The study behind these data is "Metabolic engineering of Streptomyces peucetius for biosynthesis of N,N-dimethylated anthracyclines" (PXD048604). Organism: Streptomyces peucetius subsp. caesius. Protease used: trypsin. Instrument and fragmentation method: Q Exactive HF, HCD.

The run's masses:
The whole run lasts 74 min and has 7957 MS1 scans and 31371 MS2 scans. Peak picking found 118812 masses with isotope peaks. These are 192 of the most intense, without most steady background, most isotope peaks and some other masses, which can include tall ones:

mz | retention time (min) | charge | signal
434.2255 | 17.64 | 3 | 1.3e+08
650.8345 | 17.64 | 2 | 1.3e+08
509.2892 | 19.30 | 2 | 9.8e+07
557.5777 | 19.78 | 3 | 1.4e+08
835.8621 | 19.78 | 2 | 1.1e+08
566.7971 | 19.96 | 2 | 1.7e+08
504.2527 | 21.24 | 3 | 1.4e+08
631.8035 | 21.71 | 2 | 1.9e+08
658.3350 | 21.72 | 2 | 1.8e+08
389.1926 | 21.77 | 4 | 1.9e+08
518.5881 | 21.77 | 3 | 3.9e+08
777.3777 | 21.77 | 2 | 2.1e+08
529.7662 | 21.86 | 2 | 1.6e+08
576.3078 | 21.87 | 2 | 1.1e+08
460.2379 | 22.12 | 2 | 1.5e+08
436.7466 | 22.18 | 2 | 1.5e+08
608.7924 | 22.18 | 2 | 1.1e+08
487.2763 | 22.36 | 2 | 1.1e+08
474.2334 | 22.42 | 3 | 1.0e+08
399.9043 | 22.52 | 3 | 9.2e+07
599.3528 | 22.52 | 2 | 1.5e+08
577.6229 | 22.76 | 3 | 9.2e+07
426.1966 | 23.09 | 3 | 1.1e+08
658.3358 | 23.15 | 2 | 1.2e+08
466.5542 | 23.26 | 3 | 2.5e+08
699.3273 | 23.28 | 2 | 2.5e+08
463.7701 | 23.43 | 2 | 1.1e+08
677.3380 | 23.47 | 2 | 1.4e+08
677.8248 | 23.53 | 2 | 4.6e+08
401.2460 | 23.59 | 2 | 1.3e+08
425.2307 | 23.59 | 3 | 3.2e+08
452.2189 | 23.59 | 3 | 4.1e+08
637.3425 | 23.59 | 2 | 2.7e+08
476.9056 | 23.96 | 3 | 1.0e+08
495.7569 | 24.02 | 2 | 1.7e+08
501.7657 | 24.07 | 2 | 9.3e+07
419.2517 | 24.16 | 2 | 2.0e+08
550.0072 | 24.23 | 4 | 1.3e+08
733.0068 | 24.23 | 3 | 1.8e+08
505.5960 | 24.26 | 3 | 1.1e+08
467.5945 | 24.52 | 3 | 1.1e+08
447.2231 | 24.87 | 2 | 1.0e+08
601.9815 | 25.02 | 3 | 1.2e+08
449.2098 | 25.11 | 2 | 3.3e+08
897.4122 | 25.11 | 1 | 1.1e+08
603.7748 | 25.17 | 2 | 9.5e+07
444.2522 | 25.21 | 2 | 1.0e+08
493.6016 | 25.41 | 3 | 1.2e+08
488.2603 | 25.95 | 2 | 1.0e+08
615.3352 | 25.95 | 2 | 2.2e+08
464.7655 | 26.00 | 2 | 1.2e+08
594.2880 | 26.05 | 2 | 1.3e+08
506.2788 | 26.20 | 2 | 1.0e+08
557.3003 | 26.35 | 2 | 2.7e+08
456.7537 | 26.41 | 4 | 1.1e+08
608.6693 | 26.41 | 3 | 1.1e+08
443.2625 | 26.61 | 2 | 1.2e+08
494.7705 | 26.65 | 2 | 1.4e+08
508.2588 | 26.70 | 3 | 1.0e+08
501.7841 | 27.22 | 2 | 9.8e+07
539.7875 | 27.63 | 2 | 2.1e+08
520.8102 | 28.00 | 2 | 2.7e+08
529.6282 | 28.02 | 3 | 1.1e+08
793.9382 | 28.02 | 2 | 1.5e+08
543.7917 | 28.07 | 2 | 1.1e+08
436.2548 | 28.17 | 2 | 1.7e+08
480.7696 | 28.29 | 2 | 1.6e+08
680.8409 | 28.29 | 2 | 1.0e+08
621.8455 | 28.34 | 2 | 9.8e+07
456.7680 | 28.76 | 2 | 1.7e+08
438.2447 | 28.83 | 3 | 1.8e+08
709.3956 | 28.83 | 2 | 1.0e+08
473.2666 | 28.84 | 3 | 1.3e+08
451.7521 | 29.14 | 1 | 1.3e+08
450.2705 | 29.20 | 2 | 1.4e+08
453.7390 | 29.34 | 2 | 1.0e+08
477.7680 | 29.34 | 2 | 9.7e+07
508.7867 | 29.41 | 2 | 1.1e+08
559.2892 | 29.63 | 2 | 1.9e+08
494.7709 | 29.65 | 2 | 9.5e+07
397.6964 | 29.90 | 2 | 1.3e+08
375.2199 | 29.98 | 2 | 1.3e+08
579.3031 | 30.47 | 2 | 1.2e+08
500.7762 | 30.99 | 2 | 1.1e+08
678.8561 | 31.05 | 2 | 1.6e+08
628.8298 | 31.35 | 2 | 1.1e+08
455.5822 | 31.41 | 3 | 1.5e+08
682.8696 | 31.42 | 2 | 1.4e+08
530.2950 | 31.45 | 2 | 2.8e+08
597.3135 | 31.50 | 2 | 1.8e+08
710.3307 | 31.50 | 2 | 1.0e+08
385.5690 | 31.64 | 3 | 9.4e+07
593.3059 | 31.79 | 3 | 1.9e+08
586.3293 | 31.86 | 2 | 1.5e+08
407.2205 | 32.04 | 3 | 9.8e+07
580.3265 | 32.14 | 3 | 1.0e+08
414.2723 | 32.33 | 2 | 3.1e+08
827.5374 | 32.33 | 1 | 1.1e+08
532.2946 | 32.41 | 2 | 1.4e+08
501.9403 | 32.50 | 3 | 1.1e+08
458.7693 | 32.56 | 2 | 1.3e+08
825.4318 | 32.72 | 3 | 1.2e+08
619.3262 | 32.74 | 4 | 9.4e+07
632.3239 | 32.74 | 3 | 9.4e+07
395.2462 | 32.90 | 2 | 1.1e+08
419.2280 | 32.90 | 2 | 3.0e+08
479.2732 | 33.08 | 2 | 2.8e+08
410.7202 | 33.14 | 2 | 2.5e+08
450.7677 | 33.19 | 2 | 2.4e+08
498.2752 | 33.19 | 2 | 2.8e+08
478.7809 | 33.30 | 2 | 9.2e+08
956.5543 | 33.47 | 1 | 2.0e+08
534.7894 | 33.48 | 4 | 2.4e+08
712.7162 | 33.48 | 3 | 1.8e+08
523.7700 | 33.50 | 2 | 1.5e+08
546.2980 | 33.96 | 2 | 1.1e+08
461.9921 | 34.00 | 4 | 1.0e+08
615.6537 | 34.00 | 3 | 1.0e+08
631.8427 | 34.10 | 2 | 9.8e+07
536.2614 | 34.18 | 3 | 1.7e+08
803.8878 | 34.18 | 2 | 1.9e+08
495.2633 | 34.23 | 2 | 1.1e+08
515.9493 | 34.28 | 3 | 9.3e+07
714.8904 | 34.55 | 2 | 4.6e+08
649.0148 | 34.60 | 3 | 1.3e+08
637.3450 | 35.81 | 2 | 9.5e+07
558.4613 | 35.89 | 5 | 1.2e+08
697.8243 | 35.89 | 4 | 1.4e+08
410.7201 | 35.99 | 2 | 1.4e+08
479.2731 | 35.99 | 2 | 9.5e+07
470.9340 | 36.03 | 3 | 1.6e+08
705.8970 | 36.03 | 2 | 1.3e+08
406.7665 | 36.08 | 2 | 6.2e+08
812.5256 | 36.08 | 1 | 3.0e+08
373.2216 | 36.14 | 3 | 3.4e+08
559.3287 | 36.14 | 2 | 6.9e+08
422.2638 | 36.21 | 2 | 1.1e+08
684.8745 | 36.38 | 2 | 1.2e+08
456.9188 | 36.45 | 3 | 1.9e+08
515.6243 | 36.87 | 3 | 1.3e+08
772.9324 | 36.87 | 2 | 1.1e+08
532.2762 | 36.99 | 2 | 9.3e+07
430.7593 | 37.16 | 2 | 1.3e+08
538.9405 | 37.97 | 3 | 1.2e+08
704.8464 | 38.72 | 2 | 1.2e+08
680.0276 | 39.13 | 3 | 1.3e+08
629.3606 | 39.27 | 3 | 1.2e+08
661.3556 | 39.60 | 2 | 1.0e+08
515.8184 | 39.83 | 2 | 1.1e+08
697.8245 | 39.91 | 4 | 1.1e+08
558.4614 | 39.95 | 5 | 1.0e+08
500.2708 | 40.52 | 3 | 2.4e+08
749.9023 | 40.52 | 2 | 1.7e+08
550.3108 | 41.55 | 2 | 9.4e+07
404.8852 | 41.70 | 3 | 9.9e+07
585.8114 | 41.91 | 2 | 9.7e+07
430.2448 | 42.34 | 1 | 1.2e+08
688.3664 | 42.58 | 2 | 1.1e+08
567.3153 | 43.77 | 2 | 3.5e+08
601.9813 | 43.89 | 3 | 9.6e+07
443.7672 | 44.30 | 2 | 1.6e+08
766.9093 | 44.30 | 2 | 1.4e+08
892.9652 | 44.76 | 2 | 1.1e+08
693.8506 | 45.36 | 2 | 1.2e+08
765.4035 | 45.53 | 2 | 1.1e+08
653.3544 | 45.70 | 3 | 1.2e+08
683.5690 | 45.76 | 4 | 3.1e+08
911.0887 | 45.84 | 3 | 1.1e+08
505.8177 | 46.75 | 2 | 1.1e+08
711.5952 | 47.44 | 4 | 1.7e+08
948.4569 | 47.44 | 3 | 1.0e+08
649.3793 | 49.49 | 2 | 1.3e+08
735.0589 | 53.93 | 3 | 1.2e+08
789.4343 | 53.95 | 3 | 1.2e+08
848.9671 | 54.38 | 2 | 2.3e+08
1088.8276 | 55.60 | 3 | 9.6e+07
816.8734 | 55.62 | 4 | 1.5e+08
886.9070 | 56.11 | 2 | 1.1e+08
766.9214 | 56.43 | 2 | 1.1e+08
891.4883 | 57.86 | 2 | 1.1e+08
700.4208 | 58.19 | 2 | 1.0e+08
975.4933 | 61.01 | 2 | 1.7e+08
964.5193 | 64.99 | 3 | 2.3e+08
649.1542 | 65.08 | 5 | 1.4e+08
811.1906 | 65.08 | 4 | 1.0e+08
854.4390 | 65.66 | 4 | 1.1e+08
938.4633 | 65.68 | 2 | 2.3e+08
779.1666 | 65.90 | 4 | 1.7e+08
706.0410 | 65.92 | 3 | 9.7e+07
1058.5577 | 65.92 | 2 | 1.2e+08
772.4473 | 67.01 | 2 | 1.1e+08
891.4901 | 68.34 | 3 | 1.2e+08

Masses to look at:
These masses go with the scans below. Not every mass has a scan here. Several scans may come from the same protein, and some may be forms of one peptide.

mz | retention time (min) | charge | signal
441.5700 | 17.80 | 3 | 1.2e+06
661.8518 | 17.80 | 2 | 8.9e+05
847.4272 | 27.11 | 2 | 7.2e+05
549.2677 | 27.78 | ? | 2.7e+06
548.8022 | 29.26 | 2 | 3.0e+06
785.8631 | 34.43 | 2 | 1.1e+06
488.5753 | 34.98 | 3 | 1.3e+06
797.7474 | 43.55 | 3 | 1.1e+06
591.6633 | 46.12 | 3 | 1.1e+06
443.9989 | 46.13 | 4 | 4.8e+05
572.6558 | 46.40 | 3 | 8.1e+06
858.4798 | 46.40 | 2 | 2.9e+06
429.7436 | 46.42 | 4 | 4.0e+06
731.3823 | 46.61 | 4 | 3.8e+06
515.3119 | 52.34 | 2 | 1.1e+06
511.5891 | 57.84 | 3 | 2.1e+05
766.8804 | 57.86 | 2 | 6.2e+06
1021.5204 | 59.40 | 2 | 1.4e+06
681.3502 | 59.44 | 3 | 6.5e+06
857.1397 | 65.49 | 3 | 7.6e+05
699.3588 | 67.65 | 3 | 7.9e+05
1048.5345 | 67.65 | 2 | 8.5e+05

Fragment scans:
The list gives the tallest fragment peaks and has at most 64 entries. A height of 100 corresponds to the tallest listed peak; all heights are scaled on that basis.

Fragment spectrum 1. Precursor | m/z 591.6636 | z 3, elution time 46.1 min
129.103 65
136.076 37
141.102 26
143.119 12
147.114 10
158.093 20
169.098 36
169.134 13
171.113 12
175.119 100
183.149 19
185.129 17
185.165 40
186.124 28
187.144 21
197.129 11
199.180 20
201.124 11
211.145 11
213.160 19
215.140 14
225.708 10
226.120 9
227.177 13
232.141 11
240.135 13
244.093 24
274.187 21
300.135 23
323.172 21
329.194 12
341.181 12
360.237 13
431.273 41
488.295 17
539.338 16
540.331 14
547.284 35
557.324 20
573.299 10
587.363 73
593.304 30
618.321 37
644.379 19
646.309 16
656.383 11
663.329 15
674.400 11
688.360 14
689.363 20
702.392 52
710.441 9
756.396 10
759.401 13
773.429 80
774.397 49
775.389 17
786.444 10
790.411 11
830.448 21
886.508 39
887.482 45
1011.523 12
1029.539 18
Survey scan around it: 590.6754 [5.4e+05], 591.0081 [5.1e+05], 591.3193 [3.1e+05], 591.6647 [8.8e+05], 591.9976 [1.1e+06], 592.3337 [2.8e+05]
Peaks accounted for:
175.119: y1
360.237: y3
431.273: y4
587.363: y6
702.392: y7
773.429: y8
886.508: y9
158.093: y1-NH3
756.396: y8-NH3
300.135: b2-NH3
244.093: int. ADG
ID: MK[+57.0215]TIDQLLADGVAGKR
Posterior probability: 30%
Not ruled out: [+57.0215]-MKTIDQLLADGVAGKR, 30%; M[+57.0215]KTIDQLLADGVAGKR, 5%

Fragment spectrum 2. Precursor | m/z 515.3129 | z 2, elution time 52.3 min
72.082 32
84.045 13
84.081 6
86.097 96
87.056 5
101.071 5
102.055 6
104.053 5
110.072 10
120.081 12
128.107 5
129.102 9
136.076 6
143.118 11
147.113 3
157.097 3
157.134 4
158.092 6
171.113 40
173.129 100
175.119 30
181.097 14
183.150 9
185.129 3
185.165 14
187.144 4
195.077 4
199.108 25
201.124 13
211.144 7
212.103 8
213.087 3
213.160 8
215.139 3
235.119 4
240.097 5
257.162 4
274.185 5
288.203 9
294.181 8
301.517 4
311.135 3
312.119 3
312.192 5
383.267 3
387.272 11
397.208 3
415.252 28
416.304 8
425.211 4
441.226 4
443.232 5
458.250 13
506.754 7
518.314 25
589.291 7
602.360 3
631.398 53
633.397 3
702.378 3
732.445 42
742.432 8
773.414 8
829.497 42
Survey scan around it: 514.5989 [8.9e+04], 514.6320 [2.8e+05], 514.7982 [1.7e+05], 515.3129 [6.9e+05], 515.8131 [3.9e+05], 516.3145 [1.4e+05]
Peaks accounted for:
175.119: y1
274.185: y2
387.272: y3
518.314: y4
631.398: y5
732.445: y6
829.497: y7
415.252: y7^2
201.124: b2
158.092: y1-NH3
257.162: y2-NH3
173.129: a2
171.113: int. PT-CO
181.097: int. PT-H2O
183.150: int. IP-CO
185.165: int. IV-CO
187.144: int. TL-CO
199.108: int. PT
211.144: int. IP
213.160: int. IV
215.139: int. TL
294.181: int. IPT-H2O
312.192: int. IPT
443.232: int. PTLM
72.082: V immonium
86.097: L/I immonium
104.053: M immonium
ID: SIPTLMIVR
Posterior probability: 99%
From: Thioredoxin (trxA, A0ABY6IG24)

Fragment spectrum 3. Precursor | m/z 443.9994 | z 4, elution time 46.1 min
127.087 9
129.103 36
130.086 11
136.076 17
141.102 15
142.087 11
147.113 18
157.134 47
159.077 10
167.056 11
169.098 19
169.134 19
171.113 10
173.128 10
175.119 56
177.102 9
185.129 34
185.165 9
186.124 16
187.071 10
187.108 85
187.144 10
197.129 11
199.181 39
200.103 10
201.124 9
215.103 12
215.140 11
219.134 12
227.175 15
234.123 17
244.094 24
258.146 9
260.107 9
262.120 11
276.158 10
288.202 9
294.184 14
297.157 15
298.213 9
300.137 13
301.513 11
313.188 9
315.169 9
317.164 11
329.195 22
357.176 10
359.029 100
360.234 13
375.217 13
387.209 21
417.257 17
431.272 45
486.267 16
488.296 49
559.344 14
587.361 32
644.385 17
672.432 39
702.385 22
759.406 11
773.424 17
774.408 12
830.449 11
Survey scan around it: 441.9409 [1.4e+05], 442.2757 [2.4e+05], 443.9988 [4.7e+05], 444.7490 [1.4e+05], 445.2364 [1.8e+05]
Peaks accounted for:
175.119: y1
360.234: y3
431.272: y4
587.361: y6
294.184: y6^2
702.385: y7
773.424: y8
486.267: y14^3
317.164: b2
300.137: b2-NH3
244.094: int. ADG
298.213: int. LLA
357.176: int. IDQ
ID: [+57.0215]-MKTIDQLLADGVAGKR
Posterior probability: 35%
Not ruled out: MK[+57.0215]TIDQLLADGVAGKR, 5%

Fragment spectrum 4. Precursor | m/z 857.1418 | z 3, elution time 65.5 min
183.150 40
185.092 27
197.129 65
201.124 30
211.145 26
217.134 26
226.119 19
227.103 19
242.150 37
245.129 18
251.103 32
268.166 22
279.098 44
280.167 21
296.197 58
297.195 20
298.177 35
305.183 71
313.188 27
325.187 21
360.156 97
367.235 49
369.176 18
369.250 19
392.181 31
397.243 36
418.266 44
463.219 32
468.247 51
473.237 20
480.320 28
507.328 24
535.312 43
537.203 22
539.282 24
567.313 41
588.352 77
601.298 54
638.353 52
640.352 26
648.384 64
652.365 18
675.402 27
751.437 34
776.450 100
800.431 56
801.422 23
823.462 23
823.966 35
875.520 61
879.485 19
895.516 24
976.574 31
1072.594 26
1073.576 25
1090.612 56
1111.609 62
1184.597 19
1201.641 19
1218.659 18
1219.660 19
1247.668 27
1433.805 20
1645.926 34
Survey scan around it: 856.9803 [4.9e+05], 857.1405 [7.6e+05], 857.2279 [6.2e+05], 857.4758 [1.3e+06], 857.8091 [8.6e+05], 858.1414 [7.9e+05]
Peaks accounted for:
305.183: y3
418.266: y4
675.402: y7
776.450: y8
875.520: y9
976.574: y10
1090.612: y11
1218.659: y12
369.176: b4
468.247: b5
567.313: b6
638.353: b7
751.437: b8
879.485: b10
201.124: y2-NH3
1072.594: y11-H2O
1073.576: y11-NH3
1201.641: y12-NH3
226.119: int. GAP
242.150: int. AIG
296.197: int. PVV
313.188: int. AIGA
360.156: int. PFD
367.235: int. PVVA
473.237: int. PFDL
480.320: int. PVVAI
601.298: int. PFDLQ
1219.660: y12 13C
ID: VGDPVVAIGAPFDLQNTVTSGIISAK
Posterior probability: 90%
From: Trypsin-like peptidase domain-containing protein (OGH68_24045, A0ABY6IB49)

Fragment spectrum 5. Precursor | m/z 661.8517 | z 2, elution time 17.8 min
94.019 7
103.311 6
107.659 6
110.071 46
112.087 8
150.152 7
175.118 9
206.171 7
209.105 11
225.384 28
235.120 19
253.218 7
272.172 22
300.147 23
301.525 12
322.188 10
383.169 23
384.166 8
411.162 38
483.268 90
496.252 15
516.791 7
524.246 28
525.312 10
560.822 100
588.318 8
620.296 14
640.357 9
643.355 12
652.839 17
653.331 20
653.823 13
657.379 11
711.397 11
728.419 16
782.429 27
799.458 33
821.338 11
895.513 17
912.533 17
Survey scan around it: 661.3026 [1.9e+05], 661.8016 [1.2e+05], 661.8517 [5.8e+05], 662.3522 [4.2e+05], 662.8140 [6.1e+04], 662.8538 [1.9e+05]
Peaks accounted for:
175.118: y1
272.172: y2
657.379: y6
728.419: y7
799.458: y8
912.533: y9
560.822: y11^2
411.162: b4
524.246: b5
640.357: y6-NH3
711.397: y7-NH3
782.429: y8-NH3
895.513: y9-NH3
516.791: y10-NH3^2
383.169: a4
496.252: a5
652.839: prec-H2O^2
653.331: prec-NH3^2
209.105: int. AH
322.188: int. AHL
110.071: H immonium
112.087: R-NH3 immonium
ID: SDAHLAATGARPR
Posterior probability: 99%

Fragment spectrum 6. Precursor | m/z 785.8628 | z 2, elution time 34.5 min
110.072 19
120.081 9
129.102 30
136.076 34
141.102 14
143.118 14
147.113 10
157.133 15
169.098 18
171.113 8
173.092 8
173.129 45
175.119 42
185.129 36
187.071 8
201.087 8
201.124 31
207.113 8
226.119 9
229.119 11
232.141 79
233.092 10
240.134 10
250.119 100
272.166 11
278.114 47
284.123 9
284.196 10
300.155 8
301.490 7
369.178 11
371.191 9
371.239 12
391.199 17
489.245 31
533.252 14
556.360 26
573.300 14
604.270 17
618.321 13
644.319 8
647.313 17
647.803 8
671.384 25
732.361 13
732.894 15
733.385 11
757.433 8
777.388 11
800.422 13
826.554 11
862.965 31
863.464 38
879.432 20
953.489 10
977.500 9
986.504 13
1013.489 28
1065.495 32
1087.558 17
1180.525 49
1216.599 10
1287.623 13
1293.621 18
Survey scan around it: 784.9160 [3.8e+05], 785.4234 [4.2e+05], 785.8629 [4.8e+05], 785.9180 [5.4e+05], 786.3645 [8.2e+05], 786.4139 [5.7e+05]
Peaks accounted for:
175.119: y1
647.313: y6
1065.495: y10
533.252: y10^2
1180.525: y11
1293.621: y12
278.114: b3
391.199: b4
250.119: a3
136.076: Y immonium
ID: YGGLDYAPSADQASR
Posterior probability: 65%

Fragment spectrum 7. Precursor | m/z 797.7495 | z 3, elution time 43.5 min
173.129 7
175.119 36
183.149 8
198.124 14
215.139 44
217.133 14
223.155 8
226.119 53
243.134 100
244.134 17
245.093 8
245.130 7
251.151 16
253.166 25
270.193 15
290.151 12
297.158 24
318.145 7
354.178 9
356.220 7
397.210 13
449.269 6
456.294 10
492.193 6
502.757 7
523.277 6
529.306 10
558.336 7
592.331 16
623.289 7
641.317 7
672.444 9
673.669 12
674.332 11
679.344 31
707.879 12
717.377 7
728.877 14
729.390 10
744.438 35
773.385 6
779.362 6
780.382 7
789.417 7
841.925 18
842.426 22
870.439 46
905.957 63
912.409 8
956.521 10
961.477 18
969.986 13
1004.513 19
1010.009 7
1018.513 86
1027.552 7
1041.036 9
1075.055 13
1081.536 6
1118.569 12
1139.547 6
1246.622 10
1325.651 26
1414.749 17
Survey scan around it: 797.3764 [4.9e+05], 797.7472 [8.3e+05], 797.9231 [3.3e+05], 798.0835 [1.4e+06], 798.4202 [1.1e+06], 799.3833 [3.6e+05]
Peaks accounted for:
175.119: y1
558.336: y6
744.438: y8
956.521: y10
1027.552: y11
592.331: y12^2
728.877: y15^2
841.925: y17^2
870.439: y18^2
905.957: y19^2
969.986: y20^2
1018.513: y21^2
679.344: y21^3
1075.055: y22^2
243.134: b2
356.220: b3
961.477: y20-NH3^2
1010.009: y21-NH3^2
789.417: b8-NH3
1004.513: b10-H2O
674.332: b13-NH3^2
215.139: a2
198.124: int. PQ-CO
226.119: int. PQ
297.158: int. PQA
354.178: int. PQAG
842.426: y17^2 13C
ID: IELPQAGPESADRAPDSVAGIAAR
Posterior probability: 99%
From: Trypsin-like peptidase domain-containing protein (OGH68_24045, A0ABY6IB49)

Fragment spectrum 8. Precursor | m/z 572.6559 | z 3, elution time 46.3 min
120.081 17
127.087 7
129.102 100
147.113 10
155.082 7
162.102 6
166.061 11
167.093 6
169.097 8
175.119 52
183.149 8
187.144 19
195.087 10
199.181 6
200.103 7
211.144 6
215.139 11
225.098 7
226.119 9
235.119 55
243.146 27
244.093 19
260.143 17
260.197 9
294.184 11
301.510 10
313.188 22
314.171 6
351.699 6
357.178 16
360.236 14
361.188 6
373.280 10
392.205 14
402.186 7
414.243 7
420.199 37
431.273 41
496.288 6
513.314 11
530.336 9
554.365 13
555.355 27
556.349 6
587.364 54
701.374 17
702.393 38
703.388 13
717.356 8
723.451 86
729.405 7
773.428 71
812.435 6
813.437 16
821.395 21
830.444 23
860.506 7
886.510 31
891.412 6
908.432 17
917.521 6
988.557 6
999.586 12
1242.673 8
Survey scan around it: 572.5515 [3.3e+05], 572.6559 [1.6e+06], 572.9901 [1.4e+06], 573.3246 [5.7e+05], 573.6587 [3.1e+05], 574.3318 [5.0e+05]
Peaks accounted for:
175.119: y1
360.236: y3
431.273: y4
530.336: y5
587.364: y6
294.184: y6^2
702.393: y7
351.699: y7^2
773.428: y8
886.510: y9
999.586: y10
1242.673: y12
260.143: b2
361.188: b3
717.356: b6
830.444: b7
414.243: y4-NH3
513.314: y5-NH3
812.435: b7-H2O
244.093: int. ADG
357.178: int. IDQ
ID: MKTIDQLLADGVAGKR
Posterior probability: 98%

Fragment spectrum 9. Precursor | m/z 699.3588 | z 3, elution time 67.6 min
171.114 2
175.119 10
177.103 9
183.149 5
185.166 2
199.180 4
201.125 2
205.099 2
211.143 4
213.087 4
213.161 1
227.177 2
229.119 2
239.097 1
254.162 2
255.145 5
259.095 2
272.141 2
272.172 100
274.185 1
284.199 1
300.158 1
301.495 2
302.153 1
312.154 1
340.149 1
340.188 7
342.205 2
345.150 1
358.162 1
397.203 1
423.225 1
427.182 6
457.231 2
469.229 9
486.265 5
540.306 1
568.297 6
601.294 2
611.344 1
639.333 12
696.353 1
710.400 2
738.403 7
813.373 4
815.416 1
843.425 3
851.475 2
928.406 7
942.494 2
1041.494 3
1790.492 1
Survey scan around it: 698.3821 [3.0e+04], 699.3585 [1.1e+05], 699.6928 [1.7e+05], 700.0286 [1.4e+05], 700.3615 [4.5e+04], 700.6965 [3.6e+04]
Peaks accounted for:
175.119: y1
272.172: y2
486.265: y4
601.294: y5
813.373: y7
928.406: y8
1041.494: y9
205.099: b2
302.153: b3
843.425: b8
942.494: b9
254.162: y2-H2O
255.145: y2-NH3
177.103: a2
171.114: int. VA
183.149: int. PL-CO
185.166: int. VL-CO
199.180: int. LL-CO
201.125: int. EV-CO
211.143: int. PL
213.087: int. DP
213.161: int. VL
227.177: int. LL
229.119: int. EV
259.095: int. EE
284.199: int. AVL
300.158: int. EVA
312.154: int. PDV
340.149: int. EEV-H2O
340.188: int. PLE
342.205: int. LLD
358.162: int. EEV
427.182: int. DPDV
457.231: int. LLDD
469.229: int. PLEE
568.297: int. PLEEV
639.333: int. PLEEVA
ID: GFPLEEVAVLLDDPDVDPR
Posterior probability: 99%

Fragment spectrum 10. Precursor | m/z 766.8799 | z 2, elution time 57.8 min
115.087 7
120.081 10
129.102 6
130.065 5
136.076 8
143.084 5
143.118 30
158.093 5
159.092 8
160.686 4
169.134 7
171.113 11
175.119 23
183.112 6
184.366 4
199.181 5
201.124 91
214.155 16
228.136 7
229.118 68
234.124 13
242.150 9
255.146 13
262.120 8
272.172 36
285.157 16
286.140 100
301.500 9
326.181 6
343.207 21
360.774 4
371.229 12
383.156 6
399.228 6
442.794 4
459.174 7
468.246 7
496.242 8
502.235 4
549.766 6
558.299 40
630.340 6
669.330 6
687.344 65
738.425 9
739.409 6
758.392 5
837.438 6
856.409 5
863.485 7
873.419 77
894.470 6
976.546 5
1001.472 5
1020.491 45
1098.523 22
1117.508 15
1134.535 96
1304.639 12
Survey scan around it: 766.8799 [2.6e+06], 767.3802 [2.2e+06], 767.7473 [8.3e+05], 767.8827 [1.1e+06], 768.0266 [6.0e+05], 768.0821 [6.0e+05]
Peaks accounted for:
175.119: y1
272.172: y2
343.207: y3
558.299: y5
687.344: y6
873.419: y7
1020.491: y8
1134.535: y9
1304.639: y11
229.118: b2
286.140: b3
399.228: b4
158.093: y1-NH3
255.146: y2-NH3
326.181: y3-NH3
669.330: y6-H2O
502.235: y8-NH3^2
1117.508: y9-NH3
496.242: b5-NH3
201.124: a2
371.229: a4
143.118: int. LG-CO
171.113: int. LG
228.136: int. IN
234.124: int. NF-CO
262.120: int. NF
285.157: int. GIN
120.081: F immonium
159.092: W immonium
ID: DLGINFWESQAPR
Posterior probability: 99%
Further peaks fit a co-eluting peptide: DIDDLMLGC[+57.0215]GLPGGEQGNNLGR, charge 3, m/z 767.69; its peaks: b4 459.174, y7 758.392, y10 1001.472, y11 1098.523

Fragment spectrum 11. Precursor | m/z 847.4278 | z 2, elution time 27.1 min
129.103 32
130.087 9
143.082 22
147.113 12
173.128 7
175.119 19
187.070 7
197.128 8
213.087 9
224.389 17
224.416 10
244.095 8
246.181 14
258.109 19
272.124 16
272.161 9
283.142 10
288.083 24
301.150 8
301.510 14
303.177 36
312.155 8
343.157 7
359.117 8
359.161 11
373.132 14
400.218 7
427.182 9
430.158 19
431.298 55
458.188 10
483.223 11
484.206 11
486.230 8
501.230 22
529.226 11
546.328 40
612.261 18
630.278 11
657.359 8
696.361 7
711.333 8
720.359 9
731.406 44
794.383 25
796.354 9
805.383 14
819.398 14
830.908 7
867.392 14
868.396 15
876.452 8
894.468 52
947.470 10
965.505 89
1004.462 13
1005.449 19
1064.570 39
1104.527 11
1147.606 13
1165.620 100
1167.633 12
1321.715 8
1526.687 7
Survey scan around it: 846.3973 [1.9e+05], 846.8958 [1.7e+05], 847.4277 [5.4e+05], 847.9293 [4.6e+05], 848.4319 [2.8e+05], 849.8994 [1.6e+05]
Peaks accounted for:
147.113: y1
246.181: y2
431.298: y4
546.328: y5
731.406: y7
894.468: y8
965.505: y9
1064.570: y10
1165.620: y11
1321.715: y13
143.082: b2
258.109: b3
373.132: b4
430.158: b5
529.226: b6
630.278: b7
129.103: y1-H2O
130.087: y1-NH3
657.359: y6-NH3
1147.606: y11-H2O
612.261: b7-H2O
711.333: b8-H2O
501.230: a6
187.070: int. AD
244.095: int. QN[+0.9840]
272.124: int. DGV
272.161: int. TVA
288.083: int. DDG
301.150: int. N[+0.9840]GK
359.117: int. ADDG
400.218: int. N[+0.9840]GKV
ID: AADDGVTVAYGQN[+0.9840]GKVK
Posterior probability: 99%

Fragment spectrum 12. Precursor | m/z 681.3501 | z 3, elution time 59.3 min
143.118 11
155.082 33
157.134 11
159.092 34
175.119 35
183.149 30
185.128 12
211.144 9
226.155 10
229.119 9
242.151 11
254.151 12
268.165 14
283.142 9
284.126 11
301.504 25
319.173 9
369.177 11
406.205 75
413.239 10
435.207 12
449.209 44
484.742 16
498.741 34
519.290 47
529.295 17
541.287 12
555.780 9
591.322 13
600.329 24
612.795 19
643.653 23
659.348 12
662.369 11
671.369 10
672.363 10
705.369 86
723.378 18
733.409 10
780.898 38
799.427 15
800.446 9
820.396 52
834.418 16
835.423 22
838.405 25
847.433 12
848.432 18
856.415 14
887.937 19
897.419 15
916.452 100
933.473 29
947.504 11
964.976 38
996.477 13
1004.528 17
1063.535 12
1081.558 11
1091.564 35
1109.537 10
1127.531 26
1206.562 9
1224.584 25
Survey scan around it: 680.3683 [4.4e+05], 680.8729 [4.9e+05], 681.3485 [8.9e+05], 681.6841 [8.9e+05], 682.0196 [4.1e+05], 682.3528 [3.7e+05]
Peaks accounted for:
175.119: y1
319.173: y3
406.205: y4
519.290: y5
705.369: y6
820.396: y7
933.473: y8
723.378: y12^2
780.898: y13^2
838.405: y14^2
887.937: y15^2
916.452: y16^2
964.976: y17^2
643.653: y17^3
211.144: b2
268.165: b3
183.149: a2
155.082: int. PG
229.119: int. LD
254.151: int. PGV
369.177: int. PGVD
159.092: W immonium
ID: LPGVDDREQVLDWLSGSR
Posterior probability: 99%

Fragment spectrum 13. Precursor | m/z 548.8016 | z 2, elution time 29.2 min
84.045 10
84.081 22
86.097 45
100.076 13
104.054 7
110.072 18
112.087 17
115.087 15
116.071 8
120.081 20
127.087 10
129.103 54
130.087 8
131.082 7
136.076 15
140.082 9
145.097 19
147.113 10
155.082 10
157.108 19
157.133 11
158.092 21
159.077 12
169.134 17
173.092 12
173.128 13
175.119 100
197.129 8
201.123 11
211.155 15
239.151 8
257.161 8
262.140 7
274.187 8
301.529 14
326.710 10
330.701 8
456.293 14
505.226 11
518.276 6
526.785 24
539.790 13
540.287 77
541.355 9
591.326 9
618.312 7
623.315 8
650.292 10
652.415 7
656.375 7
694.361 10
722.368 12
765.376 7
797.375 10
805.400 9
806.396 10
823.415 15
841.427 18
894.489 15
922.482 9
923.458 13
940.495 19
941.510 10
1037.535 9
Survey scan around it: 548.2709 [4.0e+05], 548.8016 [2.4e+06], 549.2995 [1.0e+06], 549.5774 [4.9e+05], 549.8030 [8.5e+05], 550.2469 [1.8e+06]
Peaks accounted for:
175.119: y1
274.187: y2
694.361: y6
841.427: y7
940.495: y8
591.326: b5
722.368: b6
823.415: b7
922.482: b8
157.108: y1-H2O
158.092: y1-NH3
257.161: y2-NH3
239.151: b2-NH3
805.400: b7-H2O
806.396: b7-NH3
894.489: a8
540.287: prec-NH3^2
104.054: M immonium
112.087: R-NH3 immonium
120.081: F immonium
ID: RVFSTMTVR
Posterior probability: 99%

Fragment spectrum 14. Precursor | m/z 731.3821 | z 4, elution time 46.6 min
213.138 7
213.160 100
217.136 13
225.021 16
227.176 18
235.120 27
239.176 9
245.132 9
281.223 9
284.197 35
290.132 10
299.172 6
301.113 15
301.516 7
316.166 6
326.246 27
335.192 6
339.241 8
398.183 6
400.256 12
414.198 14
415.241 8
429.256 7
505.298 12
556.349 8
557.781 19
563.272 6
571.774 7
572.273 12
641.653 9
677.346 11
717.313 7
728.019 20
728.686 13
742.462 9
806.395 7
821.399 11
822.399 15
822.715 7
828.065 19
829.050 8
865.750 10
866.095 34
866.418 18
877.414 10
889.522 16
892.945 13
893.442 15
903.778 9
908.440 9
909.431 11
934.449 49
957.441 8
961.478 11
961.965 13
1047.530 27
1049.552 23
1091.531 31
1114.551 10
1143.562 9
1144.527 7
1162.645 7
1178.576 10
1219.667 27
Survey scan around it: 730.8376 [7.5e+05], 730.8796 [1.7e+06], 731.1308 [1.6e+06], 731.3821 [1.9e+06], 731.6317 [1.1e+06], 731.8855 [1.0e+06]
Peaks accounted for:
400.256: y4
556.349: y5
742.462: y7
889.522: y8
1049.552: y9
1162.645: y10
1219.667: y11
892.945: y17^2
961.478: y18^2
1091.531: y20^2
728.019: y20^3
828.065: y23^3
865.750: y24^3
213.160: b2
326.246: b3
284.197: int. ILG
299.172: int. LGQ
301.113: int. GQD
398.183: int. PYH
414.198: int. LGQD
893.442: y17^2 13C
ID: VLILGQDPYHGEGQGHGLC[+57.0215]FSVRPGVK with an M+2 precursor
Posterior probability: 99%

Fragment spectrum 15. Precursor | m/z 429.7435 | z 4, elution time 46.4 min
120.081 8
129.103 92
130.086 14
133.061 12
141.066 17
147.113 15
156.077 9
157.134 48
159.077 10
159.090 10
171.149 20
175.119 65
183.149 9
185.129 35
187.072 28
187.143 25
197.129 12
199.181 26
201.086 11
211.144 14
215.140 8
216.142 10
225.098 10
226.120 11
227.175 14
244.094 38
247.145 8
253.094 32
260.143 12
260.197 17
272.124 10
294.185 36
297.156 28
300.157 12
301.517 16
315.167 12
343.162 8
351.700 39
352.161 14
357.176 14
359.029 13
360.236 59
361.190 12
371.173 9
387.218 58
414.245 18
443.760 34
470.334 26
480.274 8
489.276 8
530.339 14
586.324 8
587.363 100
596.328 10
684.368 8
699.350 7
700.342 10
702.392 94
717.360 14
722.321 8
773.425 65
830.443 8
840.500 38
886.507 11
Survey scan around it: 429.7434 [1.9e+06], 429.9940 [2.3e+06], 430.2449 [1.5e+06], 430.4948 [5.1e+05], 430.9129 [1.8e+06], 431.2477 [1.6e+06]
Same neutral mass as scan 8, in a different charge state and at about the same time. The peaks in common include scan 8's y3, y5, y6, y6^2, y7, y7^2, y8 and y9.
Peaks accounted for:
175.119: y1
360.236: y3
216.142: y4^2
530.339: y5
587.363: y6
294.185: y6^2
702.392: y7
351.700: y7^2
773.425: y8
387.218: y8^2
886.507: y9
443.760: y9^2
260.143: b2
361.190: b3
717.360: b6
830.443: b7
414.245: y4-NH3
699.350: b6-H2O
700.342: b6-NH3
157.134: int. LA-CO
159.077: int. AD-CO
185.129: int. LA
187.072: int. AD
187.143: int. TI-CO
197.129: int. TI-H2O
199.181: int. LL-CO
215.140: int. TI
227.175: int. LL
244.094: int. DQ
272.124: int. DGV
300.157: int. LAD
343.162: int. ADGV
357.176: int. IDQ
ID: MKTIDQLLADGVAGKR
Posterior probability: 99%

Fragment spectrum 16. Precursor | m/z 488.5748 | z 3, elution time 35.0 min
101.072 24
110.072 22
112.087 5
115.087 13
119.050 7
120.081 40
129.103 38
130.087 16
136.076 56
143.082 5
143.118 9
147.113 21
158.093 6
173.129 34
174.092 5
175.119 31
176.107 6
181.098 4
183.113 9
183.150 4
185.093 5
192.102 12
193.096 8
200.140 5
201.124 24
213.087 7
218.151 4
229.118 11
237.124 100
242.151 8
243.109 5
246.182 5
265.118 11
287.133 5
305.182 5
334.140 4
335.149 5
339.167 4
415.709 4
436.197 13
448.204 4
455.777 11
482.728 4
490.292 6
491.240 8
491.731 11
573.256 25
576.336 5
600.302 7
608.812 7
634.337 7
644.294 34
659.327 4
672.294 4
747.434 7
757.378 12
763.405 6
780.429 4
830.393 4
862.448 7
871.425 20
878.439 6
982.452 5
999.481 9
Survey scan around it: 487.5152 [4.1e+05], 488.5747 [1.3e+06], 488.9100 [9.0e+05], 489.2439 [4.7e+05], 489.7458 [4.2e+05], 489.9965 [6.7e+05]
Peaks accounted for:
175.119: y1
335.149: y2
436.197: y3
573.256: y4
287.133: y4^2
644.294: y5
757.378: y6
871.425: y7
999.481: y8
600.302: y10^2
265.118: b2
158.093: y1-NH3
982.452: y8-NH3
491.240: y8-H2O^2
491.731: y8-NH3^2
334.140: b3-H2O
237.124: a2
173.129: int. SL-CO
183.113: int. SL-H2O
201.124: int. SL
242.151: int. LQ
243.109: int. QN
101.072: Q immonium
110.072: H immonium
112.087: R-NH3 immonium
136.076: Y immonium
ID: TYSLQNLAHTC[+57.0215]R
Posterior probability: 99%

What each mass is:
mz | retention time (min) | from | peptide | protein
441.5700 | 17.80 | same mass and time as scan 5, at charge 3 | SDAHLAATGARPR | -
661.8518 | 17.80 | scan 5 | SDAHLAATGARPR | -
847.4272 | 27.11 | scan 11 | AADDGVTVAYGQN[+0.9840]GKVK | -
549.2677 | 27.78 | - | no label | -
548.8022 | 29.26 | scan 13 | RVFSTMTVR | -
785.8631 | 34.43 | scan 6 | YGGLDYAPSADQASR (uncertain) | -
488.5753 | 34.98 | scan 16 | TYSLQNLAHTC[+57.0215]R | -
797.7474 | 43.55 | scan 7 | IELPQAGPESADRAPDSVAGIAAR | Trypsin-like peptidase domain-containing protein (A0ABY6IB49)
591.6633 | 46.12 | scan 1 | MK[+57.0215]TIDQLLADGVAGKR (only a guess) | -
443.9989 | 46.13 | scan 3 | [+57.0215]-MKTIDQLLADGVAGKR (only a guess) | -
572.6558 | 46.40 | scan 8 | MKTIDQLLADGVAGKR | -
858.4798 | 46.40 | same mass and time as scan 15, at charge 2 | MKTIDQLLADGVAGKR | -
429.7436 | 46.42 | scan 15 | MKTIDQLLADGVAGKR | -
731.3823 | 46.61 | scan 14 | VLILGQDPYHGEGQGHGLC[+57.0215]FSVRPGVK with an M+2 precursor | -
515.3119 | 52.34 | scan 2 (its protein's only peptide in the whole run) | SIPTLMIVR | trxA (rests on one peptide)
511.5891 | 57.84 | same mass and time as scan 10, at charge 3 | DLGINFWESQAPR | -
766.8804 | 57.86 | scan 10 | DLGINFWESQAPR | -
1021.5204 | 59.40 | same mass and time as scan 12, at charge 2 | LPGVDDREQVLDWLSGSR | -
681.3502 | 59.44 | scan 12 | LPGVDDREQVLDWLSGSR | -
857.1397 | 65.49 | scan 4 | VGDPVVAIGAPFDLQNTVTSGIISAK | Trypsin-like peptidase domain-containing protein (A0ABY6IB49)
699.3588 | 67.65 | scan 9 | GFPLEEVAVLLDDPDVDPR | -
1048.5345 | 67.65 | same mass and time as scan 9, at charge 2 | GFPLEEVAVLLDDPDVDPR | -

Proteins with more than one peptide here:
- Scans 4 and 7: 2 peptides of Trypsin-like peptidase domain-containing protein (OGH68_24045, A0ABY6IB49). These scans cover residues 273-296 and 389-414 of its 604 residues.